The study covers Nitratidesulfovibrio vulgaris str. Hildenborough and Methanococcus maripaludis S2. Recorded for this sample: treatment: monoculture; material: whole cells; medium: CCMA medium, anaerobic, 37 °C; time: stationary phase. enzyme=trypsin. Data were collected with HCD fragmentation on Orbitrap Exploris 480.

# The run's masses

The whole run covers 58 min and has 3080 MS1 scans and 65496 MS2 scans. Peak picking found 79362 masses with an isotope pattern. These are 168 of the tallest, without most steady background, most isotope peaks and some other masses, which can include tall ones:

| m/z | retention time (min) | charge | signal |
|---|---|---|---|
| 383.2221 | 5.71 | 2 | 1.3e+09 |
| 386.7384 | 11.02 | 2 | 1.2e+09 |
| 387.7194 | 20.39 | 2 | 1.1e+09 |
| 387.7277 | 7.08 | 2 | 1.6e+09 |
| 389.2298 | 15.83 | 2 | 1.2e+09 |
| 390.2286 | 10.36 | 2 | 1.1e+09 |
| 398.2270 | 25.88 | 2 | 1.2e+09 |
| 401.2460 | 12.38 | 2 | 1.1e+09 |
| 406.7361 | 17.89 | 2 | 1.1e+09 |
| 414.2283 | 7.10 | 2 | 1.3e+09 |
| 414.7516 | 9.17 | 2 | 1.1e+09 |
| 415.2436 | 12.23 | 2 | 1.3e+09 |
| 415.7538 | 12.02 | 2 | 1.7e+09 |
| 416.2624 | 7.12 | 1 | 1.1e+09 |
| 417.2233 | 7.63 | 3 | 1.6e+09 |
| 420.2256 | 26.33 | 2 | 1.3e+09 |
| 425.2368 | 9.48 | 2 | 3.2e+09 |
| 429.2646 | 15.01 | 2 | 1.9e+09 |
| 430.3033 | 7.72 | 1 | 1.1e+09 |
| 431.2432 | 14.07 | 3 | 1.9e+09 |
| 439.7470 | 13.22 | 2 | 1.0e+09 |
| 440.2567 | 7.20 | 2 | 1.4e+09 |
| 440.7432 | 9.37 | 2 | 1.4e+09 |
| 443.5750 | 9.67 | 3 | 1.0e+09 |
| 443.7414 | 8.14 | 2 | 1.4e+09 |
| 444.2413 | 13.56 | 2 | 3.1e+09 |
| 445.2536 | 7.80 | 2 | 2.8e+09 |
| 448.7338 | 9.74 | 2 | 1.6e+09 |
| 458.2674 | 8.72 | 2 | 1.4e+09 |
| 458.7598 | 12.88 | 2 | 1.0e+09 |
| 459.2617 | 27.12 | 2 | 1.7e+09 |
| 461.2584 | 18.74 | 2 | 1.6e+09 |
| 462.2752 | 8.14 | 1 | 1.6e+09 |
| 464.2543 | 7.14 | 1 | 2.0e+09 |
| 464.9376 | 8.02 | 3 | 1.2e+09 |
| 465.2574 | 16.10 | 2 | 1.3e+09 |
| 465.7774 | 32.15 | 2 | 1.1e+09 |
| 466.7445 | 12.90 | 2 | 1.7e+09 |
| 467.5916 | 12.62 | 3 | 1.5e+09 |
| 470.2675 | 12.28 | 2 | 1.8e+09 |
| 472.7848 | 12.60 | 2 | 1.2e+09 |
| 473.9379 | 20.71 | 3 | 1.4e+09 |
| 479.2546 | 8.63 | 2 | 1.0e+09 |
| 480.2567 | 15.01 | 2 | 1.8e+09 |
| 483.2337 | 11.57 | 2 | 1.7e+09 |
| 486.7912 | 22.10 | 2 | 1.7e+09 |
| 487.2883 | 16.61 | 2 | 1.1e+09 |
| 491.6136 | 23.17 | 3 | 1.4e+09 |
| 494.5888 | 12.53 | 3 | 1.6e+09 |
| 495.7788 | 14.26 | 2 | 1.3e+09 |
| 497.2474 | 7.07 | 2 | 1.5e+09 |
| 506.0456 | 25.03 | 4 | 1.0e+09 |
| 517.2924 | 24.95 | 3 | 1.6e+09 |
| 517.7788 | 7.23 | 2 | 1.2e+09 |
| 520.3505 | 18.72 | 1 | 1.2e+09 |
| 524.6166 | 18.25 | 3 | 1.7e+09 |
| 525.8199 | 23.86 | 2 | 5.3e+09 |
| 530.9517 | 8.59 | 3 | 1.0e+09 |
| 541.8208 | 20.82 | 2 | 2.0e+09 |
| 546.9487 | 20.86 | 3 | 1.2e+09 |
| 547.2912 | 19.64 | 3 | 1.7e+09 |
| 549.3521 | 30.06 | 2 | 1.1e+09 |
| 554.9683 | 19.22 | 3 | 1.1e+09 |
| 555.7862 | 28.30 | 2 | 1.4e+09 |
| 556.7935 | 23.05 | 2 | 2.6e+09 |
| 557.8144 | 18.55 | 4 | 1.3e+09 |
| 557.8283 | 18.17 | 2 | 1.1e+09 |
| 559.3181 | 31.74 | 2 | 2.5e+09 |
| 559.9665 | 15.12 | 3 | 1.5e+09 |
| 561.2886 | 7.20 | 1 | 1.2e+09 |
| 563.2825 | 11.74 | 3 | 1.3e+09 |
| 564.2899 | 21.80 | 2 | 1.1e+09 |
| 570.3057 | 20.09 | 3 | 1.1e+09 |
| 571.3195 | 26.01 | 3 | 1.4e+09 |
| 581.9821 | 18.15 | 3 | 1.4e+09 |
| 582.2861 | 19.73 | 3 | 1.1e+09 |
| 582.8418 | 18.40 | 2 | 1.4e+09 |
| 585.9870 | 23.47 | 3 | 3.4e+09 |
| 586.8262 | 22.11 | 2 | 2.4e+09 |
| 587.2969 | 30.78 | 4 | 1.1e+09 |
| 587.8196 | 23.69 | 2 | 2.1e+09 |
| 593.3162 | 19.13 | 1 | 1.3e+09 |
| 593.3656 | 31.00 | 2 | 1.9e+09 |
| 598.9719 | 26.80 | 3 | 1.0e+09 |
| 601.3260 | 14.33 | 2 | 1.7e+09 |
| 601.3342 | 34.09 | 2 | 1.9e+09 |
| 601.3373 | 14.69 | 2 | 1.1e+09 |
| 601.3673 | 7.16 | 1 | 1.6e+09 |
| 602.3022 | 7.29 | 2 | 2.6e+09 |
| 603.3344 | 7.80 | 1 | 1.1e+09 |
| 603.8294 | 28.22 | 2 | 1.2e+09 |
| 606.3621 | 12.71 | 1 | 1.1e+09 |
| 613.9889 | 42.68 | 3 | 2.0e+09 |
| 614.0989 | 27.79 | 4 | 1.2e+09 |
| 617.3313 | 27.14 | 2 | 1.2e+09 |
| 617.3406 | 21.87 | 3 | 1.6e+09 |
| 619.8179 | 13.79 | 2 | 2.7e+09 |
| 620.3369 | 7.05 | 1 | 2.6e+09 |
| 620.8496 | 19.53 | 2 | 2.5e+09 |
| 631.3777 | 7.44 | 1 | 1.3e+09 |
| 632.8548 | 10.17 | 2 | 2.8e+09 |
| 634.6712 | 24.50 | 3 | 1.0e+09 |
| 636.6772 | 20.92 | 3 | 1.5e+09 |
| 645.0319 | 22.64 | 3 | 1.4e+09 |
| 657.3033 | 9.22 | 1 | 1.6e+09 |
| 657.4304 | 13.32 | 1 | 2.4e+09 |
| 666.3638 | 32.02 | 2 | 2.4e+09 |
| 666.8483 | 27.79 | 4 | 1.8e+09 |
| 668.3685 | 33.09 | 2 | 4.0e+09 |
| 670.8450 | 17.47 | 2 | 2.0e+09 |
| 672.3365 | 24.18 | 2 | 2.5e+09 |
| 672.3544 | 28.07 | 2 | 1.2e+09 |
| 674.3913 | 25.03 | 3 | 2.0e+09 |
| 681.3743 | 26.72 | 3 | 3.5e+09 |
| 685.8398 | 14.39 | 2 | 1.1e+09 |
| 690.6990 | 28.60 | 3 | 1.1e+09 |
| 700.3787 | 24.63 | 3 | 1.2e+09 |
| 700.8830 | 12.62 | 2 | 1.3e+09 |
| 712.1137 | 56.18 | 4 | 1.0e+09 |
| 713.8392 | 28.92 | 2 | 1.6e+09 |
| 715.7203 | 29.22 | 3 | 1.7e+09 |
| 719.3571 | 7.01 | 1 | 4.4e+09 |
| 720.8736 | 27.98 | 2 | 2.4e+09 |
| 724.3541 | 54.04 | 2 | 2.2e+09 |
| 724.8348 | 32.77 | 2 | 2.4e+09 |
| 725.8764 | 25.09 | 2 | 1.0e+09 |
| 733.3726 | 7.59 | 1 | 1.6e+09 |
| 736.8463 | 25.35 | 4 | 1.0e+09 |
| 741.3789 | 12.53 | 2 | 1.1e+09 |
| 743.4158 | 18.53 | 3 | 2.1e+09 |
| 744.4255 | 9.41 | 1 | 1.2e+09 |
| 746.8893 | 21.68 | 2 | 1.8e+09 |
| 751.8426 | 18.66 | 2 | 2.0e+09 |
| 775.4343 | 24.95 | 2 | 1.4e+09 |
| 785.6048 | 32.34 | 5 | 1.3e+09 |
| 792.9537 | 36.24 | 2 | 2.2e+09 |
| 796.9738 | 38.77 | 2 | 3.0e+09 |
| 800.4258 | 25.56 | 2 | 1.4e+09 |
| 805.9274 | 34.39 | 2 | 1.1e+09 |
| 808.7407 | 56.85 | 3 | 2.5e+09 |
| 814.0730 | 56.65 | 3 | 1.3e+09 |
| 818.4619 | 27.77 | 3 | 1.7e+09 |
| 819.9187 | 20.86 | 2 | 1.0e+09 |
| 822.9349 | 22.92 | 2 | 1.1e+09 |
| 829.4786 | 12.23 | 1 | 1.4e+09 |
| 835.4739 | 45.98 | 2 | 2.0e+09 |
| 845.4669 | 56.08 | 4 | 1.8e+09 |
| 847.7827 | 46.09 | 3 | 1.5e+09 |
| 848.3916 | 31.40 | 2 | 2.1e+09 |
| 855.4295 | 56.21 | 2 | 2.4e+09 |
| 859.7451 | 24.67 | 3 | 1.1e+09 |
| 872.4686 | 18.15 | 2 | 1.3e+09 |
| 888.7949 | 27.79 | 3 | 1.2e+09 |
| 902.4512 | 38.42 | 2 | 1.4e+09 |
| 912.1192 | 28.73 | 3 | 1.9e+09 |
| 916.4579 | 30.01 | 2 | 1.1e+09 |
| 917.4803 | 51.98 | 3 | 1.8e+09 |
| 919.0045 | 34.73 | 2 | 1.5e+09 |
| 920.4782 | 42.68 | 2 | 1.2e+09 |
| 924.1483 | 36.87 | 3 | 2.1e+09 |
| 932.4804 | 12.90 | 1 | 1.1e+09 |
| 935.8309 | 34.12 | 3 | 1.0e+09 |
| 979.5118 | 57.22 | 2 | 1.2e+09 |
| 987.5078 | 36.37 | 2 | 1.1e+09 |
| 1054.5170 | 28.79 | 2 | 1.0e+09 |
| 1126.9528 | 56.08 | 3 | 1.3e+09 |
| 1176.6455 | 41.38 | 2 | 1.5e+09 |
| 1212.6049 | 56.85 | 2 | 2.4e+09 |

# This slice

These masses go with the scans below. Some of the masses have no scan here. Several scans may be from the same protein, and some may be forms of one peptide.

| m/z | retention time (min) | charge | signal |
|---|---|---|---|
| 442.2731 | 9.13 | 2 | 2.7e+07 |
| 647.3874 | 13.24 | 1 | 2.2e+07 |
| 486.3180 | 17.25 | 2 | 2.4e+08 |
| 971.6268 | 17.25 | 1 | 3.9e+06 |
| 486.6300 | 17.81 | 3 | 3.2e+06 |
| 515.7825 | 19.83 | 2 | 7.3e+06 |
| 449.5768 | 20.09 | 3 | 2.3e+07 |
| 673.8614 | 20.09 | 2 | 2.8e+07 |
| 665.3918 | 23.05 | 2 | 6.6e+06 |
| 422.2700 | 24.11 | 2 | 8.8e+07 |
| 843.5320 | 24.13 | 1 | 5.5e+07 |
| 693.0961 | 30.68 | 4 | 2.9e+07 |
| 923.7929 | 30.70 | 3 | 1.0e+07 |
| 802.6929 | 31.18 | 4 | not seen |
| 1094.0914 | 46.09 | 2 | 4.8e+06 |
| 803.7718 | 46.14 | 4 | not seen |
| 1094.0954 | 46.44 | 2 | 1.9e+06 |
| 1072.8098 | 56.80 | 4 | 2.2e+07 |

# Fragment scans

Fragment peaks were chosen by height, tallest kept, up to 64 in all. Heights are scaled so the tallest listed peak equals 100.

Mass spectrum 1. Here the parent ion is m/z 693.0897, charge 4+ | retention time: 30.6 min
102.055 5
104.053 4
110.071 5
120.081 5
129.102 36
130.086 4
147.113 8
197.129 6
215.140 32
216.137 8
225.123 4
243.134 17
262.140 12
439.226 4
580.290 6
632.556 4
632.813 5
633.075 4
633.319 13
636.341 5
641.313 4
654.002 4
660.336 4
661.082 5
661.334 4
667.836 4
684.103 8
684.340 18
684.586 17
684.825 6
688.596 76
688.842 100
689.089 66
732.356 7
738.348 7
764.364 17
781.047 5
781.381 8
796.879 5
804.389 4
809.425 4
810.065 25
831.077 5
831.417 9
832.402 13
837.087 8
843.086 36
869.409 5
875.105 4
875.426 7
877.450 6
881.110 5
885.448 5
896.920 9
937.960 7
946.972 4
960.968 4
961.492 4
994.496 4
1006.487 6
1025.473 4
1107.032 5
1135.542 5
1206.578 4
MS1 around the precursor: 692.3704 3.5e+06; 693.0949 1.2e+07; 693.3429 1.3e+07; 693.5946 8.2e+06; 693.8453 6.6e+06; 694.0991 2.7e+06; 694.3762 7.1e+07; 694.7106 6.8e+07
Interpretation: unassigned

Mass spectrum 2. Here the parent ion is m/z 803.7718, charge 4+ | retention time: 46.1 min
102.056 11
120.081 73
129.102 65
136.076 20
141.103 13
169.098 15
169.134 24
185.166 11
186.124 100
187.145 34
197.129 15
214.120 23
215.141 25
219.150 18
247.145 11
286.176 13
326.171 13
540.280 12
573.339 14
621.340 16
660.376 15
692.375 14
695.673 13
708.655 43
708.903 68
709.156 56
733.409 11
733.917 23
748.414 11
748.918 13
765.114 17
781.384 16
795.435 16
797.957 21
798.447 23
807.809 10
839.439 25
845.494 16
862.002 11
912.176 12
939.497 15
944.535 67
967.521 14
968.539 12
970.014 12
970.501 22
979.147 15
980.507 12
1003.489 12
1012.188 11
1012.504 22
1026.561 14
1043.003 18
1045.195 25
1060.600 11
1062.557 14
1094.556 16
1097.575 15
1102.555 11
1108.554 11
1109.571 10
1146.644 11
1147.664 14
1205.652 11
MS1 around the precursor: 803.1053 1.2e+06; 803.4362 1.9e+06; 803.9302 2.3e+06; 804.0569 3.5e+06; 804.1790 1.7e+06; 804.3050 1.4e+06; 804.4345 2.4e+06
Interpretation: no peptide assigned

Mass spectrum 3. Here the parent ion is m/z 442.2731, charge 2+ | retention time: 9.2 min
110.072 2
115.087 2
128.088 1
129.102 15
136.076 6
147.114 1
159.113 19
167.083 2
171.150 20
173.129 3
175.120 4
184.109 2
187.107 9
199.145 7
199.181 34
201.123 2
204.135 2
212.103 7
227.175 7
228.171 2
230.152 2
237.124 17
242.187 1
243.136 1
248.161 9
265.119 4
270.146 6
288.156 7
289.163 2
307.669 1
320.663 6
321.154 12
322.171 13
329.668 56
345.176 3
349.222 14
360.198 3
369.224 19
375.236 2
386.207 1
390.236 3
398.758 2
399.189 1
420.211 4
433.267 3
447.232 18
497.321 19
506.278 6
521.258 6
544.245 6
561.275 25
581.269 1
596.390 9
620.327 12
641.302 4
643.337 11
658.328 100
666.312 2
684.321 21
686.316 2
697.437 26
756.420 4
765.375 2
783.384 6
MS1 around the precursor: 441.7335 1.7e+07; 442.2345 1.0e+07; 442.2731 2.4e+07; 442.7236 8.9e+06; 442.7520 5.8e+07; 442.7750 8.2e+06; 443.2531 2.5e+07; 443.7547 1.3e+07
Interpretation: SVTVKPPR
Posterior probability: 99%
Close rivals: -
Source protein: Ribosome biogenesis protein Nop10 (nop10, Q6LWK3)
Peak identities:
mz,ion
175.120,y_1
369.224,y_3
497.321,y_4
596.390,y_5
697.437,y_6
349.222,y_6²⁺
398.758,y_7²⁺
187.107,b_2
288.156,b_3
270.146,b_3-H2O
159.113,a_2
433.267,prec-H2O²⁺
Probable second peptide in the scan: IIPNSANR, 2+, precursor 442.75. Ions: b_2 227.175, y_2 289.163, y_3 360.198, y_4 447.232, y_5 561.275, y_6 658.328

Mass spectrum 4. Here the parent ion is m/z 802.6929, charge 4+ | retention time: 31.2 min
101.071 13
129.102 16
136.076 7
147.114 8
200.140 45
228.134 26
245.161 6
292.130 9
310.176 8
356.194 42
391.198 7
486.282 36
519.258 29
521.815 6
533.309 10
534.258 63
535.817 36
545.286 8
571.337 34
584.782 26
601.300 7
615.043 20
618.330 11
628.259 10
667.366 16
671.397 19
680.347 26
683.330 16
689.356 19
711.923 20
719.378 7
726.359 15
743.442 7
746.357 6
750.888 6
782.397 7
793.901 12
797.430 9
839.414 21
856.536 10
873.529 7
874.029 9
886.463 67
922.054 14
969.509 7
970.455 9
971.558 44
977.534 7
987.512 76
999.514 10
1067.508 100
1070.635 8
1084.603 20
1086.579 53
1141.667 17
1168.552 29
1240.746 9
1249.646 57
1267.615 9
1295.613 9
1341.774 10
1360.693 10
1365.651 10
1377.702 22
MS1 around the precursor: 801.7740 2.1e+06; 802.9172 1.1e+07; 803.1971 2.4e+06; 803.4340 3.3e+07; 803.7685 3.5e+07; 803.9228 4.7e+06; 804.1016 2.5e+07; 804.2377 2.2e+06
Interpretation: no confident match

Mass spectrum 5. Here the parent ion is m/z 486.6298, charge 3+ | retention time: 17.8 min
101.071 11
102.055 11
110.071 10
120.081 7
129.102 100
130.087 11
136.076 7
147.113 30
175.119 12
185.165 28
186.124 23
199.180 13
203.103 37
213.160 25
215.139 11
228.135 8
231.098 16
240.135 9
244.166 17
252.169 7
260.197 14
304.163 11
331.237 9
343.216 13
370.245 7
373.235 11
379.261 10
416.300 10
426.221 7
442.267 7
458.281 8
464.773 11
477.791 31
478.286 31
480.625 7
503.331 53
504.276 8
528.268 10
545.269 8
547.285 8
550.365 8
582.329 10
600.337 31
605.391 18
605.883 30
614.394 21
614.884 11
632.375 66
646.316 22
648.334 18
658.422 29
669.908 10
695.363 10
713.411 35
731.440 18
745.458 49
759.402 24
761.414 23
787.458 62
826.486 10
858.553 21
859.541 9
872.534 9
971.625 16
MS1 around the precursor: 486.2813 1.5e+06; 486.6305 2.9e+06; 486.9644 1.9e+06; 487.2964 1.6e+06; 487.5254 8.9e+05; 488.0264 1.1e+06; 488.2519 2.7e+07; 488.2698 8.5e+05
Interpretation: TEQKIILESIRK
Posterior probability: 99%
Close rivals: -
Source protein: Phosphoenolpyruvate synthase (ppsA, Q6LY97)
Peak identities:
mz,ion
147.113,y_1
416.300,y_3
503.331,y_4
252.169,y_4²⁺
632.375,y_5
745.458,y_6
373.235,y_6²⁺
971.625,y_8
550.365,y_9²⁺
614.394,y_10²⁺
231.098,b_2
600.337,b_5
129.102,y_1-H2O
130.087,y_1-NH3
605.391,y_10-H2O²⁺
605.883,y_10-NH3²⁺
669.908,y_11-H2O²⁺
582.329,b_5-H2O
203.103,a_2
480.625,prec-H2O³⁺
370.245,int QKI
101.071,immonium Q
102.055,immonium E

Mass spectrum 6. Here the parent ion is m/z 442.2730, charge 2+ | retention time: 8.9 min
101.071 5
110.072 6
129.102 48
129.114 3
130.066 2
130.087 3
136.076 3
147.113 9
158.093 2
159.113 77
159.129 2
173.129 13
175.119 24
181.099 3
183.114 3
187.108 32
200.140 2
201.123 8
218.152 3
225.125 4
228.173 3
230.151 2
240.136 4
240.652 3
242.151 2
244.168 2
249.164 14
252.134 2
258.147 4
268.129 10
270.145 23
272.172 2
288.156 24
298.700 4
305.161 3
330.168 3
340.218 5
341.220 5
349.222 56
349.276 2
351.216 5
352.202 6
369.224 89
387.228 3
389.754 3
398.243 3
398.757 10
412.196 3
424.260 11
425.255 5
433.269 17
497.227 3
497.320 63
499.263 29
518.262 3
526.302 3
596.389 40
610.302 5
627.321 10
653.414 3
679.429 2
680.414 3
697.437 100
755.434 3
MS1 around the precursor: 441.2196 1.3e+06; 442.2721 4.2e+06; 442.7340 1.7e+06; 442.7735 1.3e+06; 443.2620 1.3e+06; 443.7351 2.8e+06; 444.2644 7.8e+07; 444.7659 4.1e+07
Same precursor as scan 3 and at about the same time. Shared peaks include that scan's b_3, y_1, y_3, y_4, y_5, y_6, y_6²⁺ and y_7²⁺.
Interpretation: SVTVKPPR
Posterior probability: 99%
Close rivals: -
Source protein: Ribosome biogenesis protein Nop10 (nop10, Q6LWK3)
Peak identities:
mz,ion
175.119,y_1
272.172,y_2
369.224,y_3
497.320,y_4
249.164,y_4²⁺
596.389,y_5
298.700,y_5²⁺
697.437,y_6
349.222,y_6²⁺
398.757,y_7²⁺
187.108,b_2
288.156,b_3
387.228,b_4
158.093,y_1-NH3
351.216,y_3-H2O
352.202,y_3-NH3
240.652,y_4-NH3²⁺
679.429,y_6-H2O
680.414,y_6-NH3
340.218,y_6-H2O²⁺
389.754,y_7-H2O²⁺
270.145,b_3-H2O
159.113,a_2
433.269,prec-H2O²⁺
173.129,int VT-CO
183.114,int VT-H2O
201.123,int VT
228.173,int VK
129.114,immonium R

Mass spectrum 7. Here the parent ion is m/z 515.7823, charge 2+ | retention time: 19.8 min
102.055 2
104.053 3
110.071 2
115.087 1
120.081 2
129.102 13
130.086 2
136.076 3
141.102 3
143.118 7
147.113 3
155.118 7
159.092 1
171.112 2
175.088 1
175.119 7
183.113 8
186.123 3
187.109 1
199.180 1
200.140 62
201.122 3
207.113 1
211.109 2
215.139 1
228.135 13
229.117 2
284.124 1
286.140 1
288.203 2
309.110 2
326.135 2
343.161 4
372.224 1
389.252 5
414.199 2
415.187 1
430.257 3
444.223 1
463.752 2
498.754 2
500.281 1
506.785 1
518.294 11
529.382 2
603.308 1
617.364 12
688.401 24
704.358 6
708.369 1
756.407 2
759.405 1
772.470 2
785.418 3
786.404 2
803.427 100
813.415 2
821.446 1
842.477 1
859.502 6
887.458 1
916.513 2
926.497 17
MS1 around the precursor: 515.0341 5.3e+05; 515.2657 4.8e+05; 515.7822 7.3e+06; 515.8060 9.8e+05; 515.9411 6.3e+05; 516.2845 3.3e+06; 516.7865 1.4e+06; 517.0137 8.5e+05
Interpretation: NIDAVETIR
Posterior probability: 99%
Close rivals: -
Source protein: Phosphoenolpyruvate synthase (ppsA, Q6LY97)
Peak identities:
mz,ion
175.119,y_1
288.203,y_2
389.252,y_3
518.294,y_4
617.364,y_5
688.401,y_6
803.427,y_7
916.513,y_8
228.135,b_2
343.161,b_3
414.199,b_4
372.224,y_3-NH3
500.281,y_4-H2O
785.418,y_7-H2O
786.404,y_7-NH3
211.109,b_2-NH3
326.135,b_3-NH3
200.140,a_2
143.118,int AV-CO
171.112,int AV
201.122,int ID-CO
215.139,int TI
229.117,int ID
286.140,int DAV
415.187,int DAVE
102.055,immonium E

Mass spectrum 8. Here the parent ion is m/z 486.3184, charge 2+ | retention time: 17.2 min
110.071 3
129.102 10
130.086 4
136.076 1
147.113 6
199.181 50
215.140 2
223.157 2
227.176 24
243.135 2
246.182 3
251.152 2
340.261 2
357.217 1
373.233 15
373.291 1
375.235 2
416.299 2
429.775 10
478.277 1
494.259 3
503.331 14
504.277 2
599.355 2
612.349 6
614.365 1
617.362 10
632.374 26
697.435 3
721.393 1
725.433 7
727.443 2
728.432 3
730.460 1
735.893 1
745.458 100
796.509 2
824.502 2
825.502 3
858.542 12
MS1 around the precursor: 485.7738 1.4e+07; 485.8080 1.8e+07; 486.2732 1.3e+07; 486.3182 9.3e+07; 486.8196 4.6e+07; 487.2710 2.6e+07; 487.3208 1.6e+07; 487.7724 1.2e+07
Compared with scan 5, this peptide measures about 486.25 Da lighter. Recurring here: that scan's y_1, y_3, y_4, y_5, y_6 and y_6²⁺.
Interpretation: IILESIRK
Posterior probability: 99%
Close rivals: -
Source protein: Phosphoenolpyruvate synthase (ppsA, Q6LY97)
Peak identities:
mz,ion
147.113,y_1
416.299,y_3
503.331,y_4
632.374,y_5
745.458,y_6
373.233,y_6²⁺
858.542,y_7
429.775,y_7²⁺
227.176,b_2
340.261,b_3
129.102,y_1-H2O
130.086,y_1-NH3
614.365,y_5-H2O
727.443,y_6-H2O
728.432,y_6-NH3
199.181,a_2
215.140,int LE-CO
243.135,int LE

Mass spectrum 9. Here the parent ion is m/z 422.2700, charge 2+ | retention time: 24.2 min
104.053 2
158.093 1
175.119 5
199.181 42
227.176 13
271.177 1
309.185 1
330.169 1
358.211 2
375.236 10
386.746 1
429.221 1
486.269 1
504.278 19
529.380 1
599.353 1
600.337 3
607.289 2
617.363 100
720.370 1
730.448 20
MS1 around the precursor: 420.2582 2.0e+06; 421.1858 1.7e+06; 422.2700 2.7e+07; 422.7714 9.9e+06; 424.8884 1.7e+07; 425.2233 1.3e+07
Against scan 8, this peptide measures about 128.10 Da lighter. The peaks in common include that scan's b_2. Moved by the same mass, divided by the ion's charge: that scan's y_4 to 375.236 (y_3 here), y_5 to 504.278 (y_4 here), y_6 to 617.363 (y_5 here), y_6²⁺ to 309.185 (y_5²⁺ here), y_7 to 730.448 (y_6 here).
Interpretation: IILESIR
Posterior probability: 98%
Close rivals: -
Source protein: Phosphoenolpyruvate synthase (ppsA, Q6LY97)
Peak identities:
mz,ion
175.119,y_1
375.236,y_3
504.278,y_4
617.363,y_5
309.185,y_5²⁺
730.448,y_6
227.176,b_2
158.093,y_1-NH3
271.177,y_2-NH3
358.211,y_3-NH3
486.269,y_4-H2O
599.353,y_5-H2O
600.337,y_5-NH3
199.181,a_2
330.169,int LES

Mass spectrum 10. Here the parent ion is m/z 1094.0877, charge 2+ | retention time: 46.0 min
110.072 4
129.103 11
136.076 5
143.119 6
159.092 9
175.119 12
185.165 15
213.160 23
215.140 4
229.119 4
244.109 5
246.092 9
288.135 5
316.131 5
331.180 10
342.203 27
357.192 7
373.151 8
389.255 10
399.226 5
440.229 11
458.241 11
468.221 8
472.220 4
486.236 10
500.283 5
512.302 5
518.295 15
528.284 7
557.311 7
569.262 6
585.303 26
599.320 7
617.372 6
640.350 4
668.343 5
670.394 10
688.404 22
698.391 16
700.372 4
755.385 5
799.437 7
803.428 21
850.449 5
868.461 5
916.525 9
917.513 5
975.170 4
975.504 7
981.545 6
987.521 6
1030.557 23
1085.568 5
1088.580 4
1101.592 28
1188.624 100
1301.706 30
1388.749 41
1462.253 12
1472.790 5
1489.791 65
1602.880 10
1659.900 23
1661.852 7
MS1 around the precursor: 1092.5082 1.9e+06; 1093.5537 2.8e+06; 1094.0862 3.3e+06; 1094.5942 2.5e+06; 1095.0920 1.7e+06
Against scan 7, the neutral mass is about 1156.61 Da heavier. Recurring here: scan 7's y_1, y_3, y_4, y_6 and y_7.
Interpretation: LVEWGITSISANIDAVETIR
Posterior probability: 99%
Close rivals: -
Source protein: Phosphoenolpyruvate synthase (ppsA, Q6LY97)
Peak identities:
mz,ion
175.119,y_1
389.255,y_3
518.295,y_4
688.404,y_6
803.428,y_7
1030.557,y_9
1101.592,y_10
1188.624,y_11
1301.706,y_12
1388.749,y_13
1489.791,y_14
1602.880,y_15
1659.900,y_16
213.160,b_2
342.203,b_3
528.284,b_4
585.303,b_5
698.391,b_6
799.437,b_7
500.283,y_4-H2O
670.394,y_6-H2O
868.461,b_8-H2O
981.545,b_9-H2O
185.165,a_2
557.311,a_5
1085.568,prec-NH3²⁺
215.140,int IT
229.119,int VE
244.109,int WG
288.135,int EW-CO
316.131,int EW
357.192,int WGI
373.151,int EWG
399.226,int IDAV
458.241,int WGIT
472.220,int VEWG
486.236,int EWGI
159.092,immonium W

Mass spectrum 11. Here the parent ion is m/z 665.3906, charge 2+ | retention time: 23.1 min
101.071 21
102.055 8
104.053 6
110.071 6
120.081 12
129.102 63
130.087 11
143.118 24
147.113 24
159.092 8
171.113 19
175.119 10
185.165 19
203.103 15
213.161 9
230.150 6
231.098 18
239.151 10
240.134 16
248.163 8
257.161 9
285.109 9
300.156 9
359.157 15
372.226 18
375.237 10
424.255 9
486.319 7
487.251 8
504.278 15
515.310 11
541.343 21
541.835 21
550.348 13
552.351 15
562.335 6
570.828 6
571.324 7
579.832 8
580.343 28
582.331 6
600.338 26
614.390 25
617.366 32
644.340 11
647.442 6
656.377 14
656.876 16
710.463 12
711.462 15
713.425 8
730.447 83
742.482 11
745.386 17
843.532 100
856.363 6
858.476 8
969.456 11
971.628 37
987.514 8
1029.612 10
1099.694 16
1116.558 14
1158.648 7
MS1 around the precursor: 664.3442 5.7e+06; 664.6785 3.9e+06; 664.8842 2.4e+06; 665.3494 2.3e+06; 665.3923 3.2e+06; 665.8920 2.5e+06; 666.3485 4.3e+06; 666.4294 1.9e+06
Against scan 5, the neutral mass is about 128.10 Da lighter. Recurring here: that scan's b_2 and b_5. Moved by the same mass, divided by the ion's charge: scan 5's y_4 to 375.237 (y_3 here), y_5 to 504.278 (y_4 here), y_6 to 617.366 (y_5 here), y_8 to 843.532 (y_7 here), y_9²⁺ to 486.319 (y_8²⁺ here).
Interpretation: TEQKIILESIR
Posterior probability: 99%
Close rivals: -
Source protein: Phosphoenolpyruvate synthase (ppsA, Q6LY97)
Peak identities:
mz,ion
175.119,y_1
375.237,y_3
504.278,y_4
617.366,y_5
730.447,y_6
843.532,y_7
971.628,y_8
486.319,y_8²⁺
1099.694,y_9
550.348,y_9²⁺
231.098,b_2
359.157,b_3
487.251,b_4
600.338,b_5
713.425,b_6
541.343,y_9-H2O²⁺
541.835,y_9-NH3²⁺
582.331,b_5-H2O
203.103,a_2
656.876,prec-NH3²⁺
257.161,int QK
101.071,immonium Q
102.055,immonium E

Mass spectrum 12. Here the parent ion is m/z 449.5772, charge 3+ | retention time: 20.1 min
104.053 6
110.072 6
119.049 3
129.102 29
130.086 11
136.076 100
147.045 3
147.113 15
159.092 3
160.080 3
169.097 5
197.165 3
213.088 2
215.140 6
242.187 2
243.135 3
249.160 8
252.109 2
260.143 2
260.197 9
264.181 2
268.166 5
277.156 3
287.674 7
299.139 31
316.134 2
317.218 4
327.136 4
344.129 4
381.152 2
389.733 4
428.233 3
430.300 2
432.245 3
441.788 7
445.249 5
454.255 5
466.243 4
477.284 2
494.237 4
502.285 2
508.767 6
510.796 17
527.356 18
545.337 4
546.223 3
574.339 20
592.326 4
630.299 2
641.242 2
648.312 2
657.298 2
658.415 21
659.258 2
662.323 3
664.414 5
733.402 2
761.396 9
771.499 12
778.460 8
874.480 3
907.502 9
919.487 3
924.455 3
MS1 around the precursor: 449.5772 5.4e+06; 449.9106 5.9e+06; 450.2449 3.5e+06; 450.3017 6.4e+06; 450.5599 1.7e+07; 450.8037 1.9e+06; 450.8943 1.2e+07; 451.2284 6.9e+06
Interpretation: YYLENHPAVLK
Posterior probability: 99%
Close rivals: -
Source protein: Phosphoenolpyruvate synthase (ppsA, Q6LY97)
Peak identities:
mz,ion
147.113,y_1
260.197,y_2
430.300,y_4
527.356,y_5
264.181,y_5²⁺
664.414,y_6
778.460,y_7
389.733,y_7²⁺
907.502,y_8
454.255,y_8²⁺
510.796,y_9²⁺
592.326,y_10²⁺
327.136,b_2
129.102,y_1-H2O
130.086,y_1-NH3
242.187,y_2-H2O
445.249,y_8-H2O²⁺
502.285,y_9-NH3²⁺
299.139,a_2
169.097,int PA
215.140,int LE-CO
243.135,int LE
249.160,int YL-CO
252.109,int NH
268.166,int PAV
277.156,int YL
381.152,int ENH
494.237,int LENH
110.072,immonium H
136.076,immonium Y

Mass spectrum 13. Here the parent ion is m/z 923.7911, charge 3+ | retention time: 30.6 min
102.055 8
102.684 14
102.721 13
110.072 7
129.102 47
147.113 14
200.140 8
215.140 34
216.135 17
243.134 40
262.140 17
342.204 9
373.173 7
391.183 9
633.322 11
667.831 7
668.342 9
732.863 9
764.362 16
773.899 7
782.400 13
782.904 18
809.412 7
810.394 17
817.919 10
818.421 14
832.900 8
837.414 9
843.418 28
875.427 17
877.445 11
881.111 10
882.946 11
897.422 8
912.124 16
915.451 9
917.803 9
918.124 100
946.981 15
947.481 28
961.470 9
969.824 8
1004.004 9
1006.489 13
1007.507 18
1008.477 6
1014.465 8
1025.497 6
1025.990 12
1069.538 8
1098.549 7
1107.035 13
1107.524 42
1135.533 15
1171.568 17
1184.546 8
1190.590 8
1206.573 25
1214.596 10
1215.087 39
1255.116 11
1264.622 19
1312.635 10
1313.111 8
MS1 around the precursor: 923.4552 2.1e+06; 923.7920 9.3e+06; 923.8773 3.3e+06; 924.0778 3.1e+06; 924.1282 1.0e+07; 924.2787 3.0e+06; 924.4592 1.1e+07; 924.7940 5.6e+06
Interpretation: TTGIGSYTM[Oxidation]AYGNGIDFANLKQSNTK picked at isotope +1
Posterior probability: 35%
Close rivals: TTGIGSYTM[Oxidation]AYGN[Deamidated]GIDFANLKQSNTK (prob. 5%); other (prob. 60%)
The 1 Da shift has two readings: isotope or deamidation.
Source protein: Uncharacterized protein (DVU_1880, Q72AW0, Nitratidesulfovibrio vulgaris), if the peptide is right
Peak identities, taking the likeliest candidate:
mz,ion
147.113,y_1
633.322,y_11²⁺
1255.116,y_23²⁺
129.102,y_1-H2O

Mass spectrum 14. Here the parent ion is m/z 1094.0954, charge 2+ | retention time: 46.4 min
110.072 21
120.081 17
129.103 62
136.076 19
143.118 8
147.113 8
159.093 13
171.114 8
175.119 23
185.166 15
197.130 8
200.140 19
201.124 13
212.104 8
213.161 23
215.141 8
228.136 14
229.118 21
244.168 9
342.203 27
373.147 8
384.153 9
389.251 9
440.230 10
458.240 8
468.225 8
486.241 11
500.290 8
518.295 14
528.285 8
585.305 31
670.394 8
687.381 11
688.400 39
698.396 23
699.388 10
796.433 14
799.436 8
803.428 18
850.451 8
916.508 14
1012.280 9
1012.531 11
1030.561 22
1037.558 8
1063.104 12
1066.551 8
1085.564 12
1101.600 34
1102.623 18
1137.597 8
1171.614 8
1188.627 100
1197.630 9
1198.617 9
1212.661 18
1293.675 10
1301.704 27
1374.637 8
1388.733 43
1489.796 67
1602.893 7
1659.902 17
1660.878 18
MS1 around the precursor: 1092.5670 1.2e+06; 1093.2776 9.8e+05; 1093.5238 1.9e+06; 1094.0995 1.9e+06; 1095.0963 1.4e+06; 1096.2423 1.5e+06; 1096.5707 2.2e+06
Same precursor as scan 10 and at about the same time. The peaks in common include scan 10's y_9, y_10, y_11, y_12, y_13, y_14, y_15 and y_16.
Interpretation: LVEWGITSISANIDAVETIR
Posterior probability: 99%
Close rivals: -
Source protein: Phosphoenolpyruvate synthase (ppsA, Q6LY97)
Peak identities:
mz,ion
175.119,y_1
389.251,y_3
518.295,y_4
688.400,y_6
803.428,y_7
916.508,y_8
1030.561,y_9
1101.600,y_10
1188.627,y_11
1301.704,y_12
1388.733,y_13
1489.796,y_14
1602.893,y_15
1659.902,y_16
1037.558,y_19²⁺
213.161,b_2
342.203,b_3
528.285,b_4
585.305,b_5
698.396,b_6
799.436,b_7
500.290,y_4-H2O
670.394,y_6-H2O
1012.531,y_9-H2O
1171.614,y_11-NH3
185.166,a_2
1085.564,prec-NH3²⁺
143.118,int GI-CO
171.114,int GI
197.130,int IT-H2O
200.140,int NI-CO
201.124,int SI
215.141,int IT
228.136,int NI
229.118,int VE
458.240,int WGIT
159.093,immonium W

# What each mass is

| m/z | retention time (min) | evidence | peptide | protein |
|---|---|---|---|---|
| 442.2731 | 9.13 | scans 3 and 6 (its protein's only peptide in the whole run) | SVTVKPPR | nop10 (rests on one peptide) |
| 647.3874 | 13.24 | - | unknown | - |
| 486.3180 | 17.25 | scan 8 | IILESIRK | ppsA |
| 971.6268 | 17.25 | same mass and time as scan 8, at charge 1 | IILESIRK | ppsA |
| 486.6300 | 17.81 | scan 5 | TEQKIILESIRK | ppsA |
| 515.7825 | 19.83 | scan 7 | NIDAVETIR | ppsA |
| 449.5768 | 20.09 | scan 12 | YYLENHPAVLK | ppsA |
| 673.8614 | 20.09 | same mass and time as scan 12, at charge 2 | YYLENHPAVLK | ppsA |
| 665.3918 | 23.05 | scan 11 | TEQKIILESIR | ppsA |
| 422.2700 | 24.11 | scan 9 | IILESIR | ppsA |
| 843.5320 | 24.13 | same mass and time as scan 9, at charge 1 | IILESIR | ppsA |
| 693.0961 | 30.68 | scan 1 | unknown | - |
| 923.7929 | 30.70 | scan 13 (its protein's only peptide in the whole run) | TTGIGSYTM[Oxidation]AYGNGIDFANLKQSNTK picked at isotope +1 (only a guess) | Uncharacterized protein (Q72AW0), if the peptide is right (rests on one peptide) |
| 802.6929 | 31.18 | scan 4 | unknown | - |
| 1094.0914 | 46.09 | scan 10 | LVEWGITSISANIDAVETIR | ppsA |
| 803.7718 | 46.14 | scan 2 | unknown | - |
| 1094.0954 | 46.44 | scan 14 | LVEWGITSISANIDAVETIR | ppsA |
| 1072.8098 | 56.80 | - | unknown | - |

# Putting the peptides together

- Scans 5, 7, 8, 9, 10, 11, 12 and 14: 7 peptides of Phosphoenolpyruvate synthase (ppsA, Q6LY97). These scans cover residues 678-688, 720-739 and 745-756 of its 758 residues.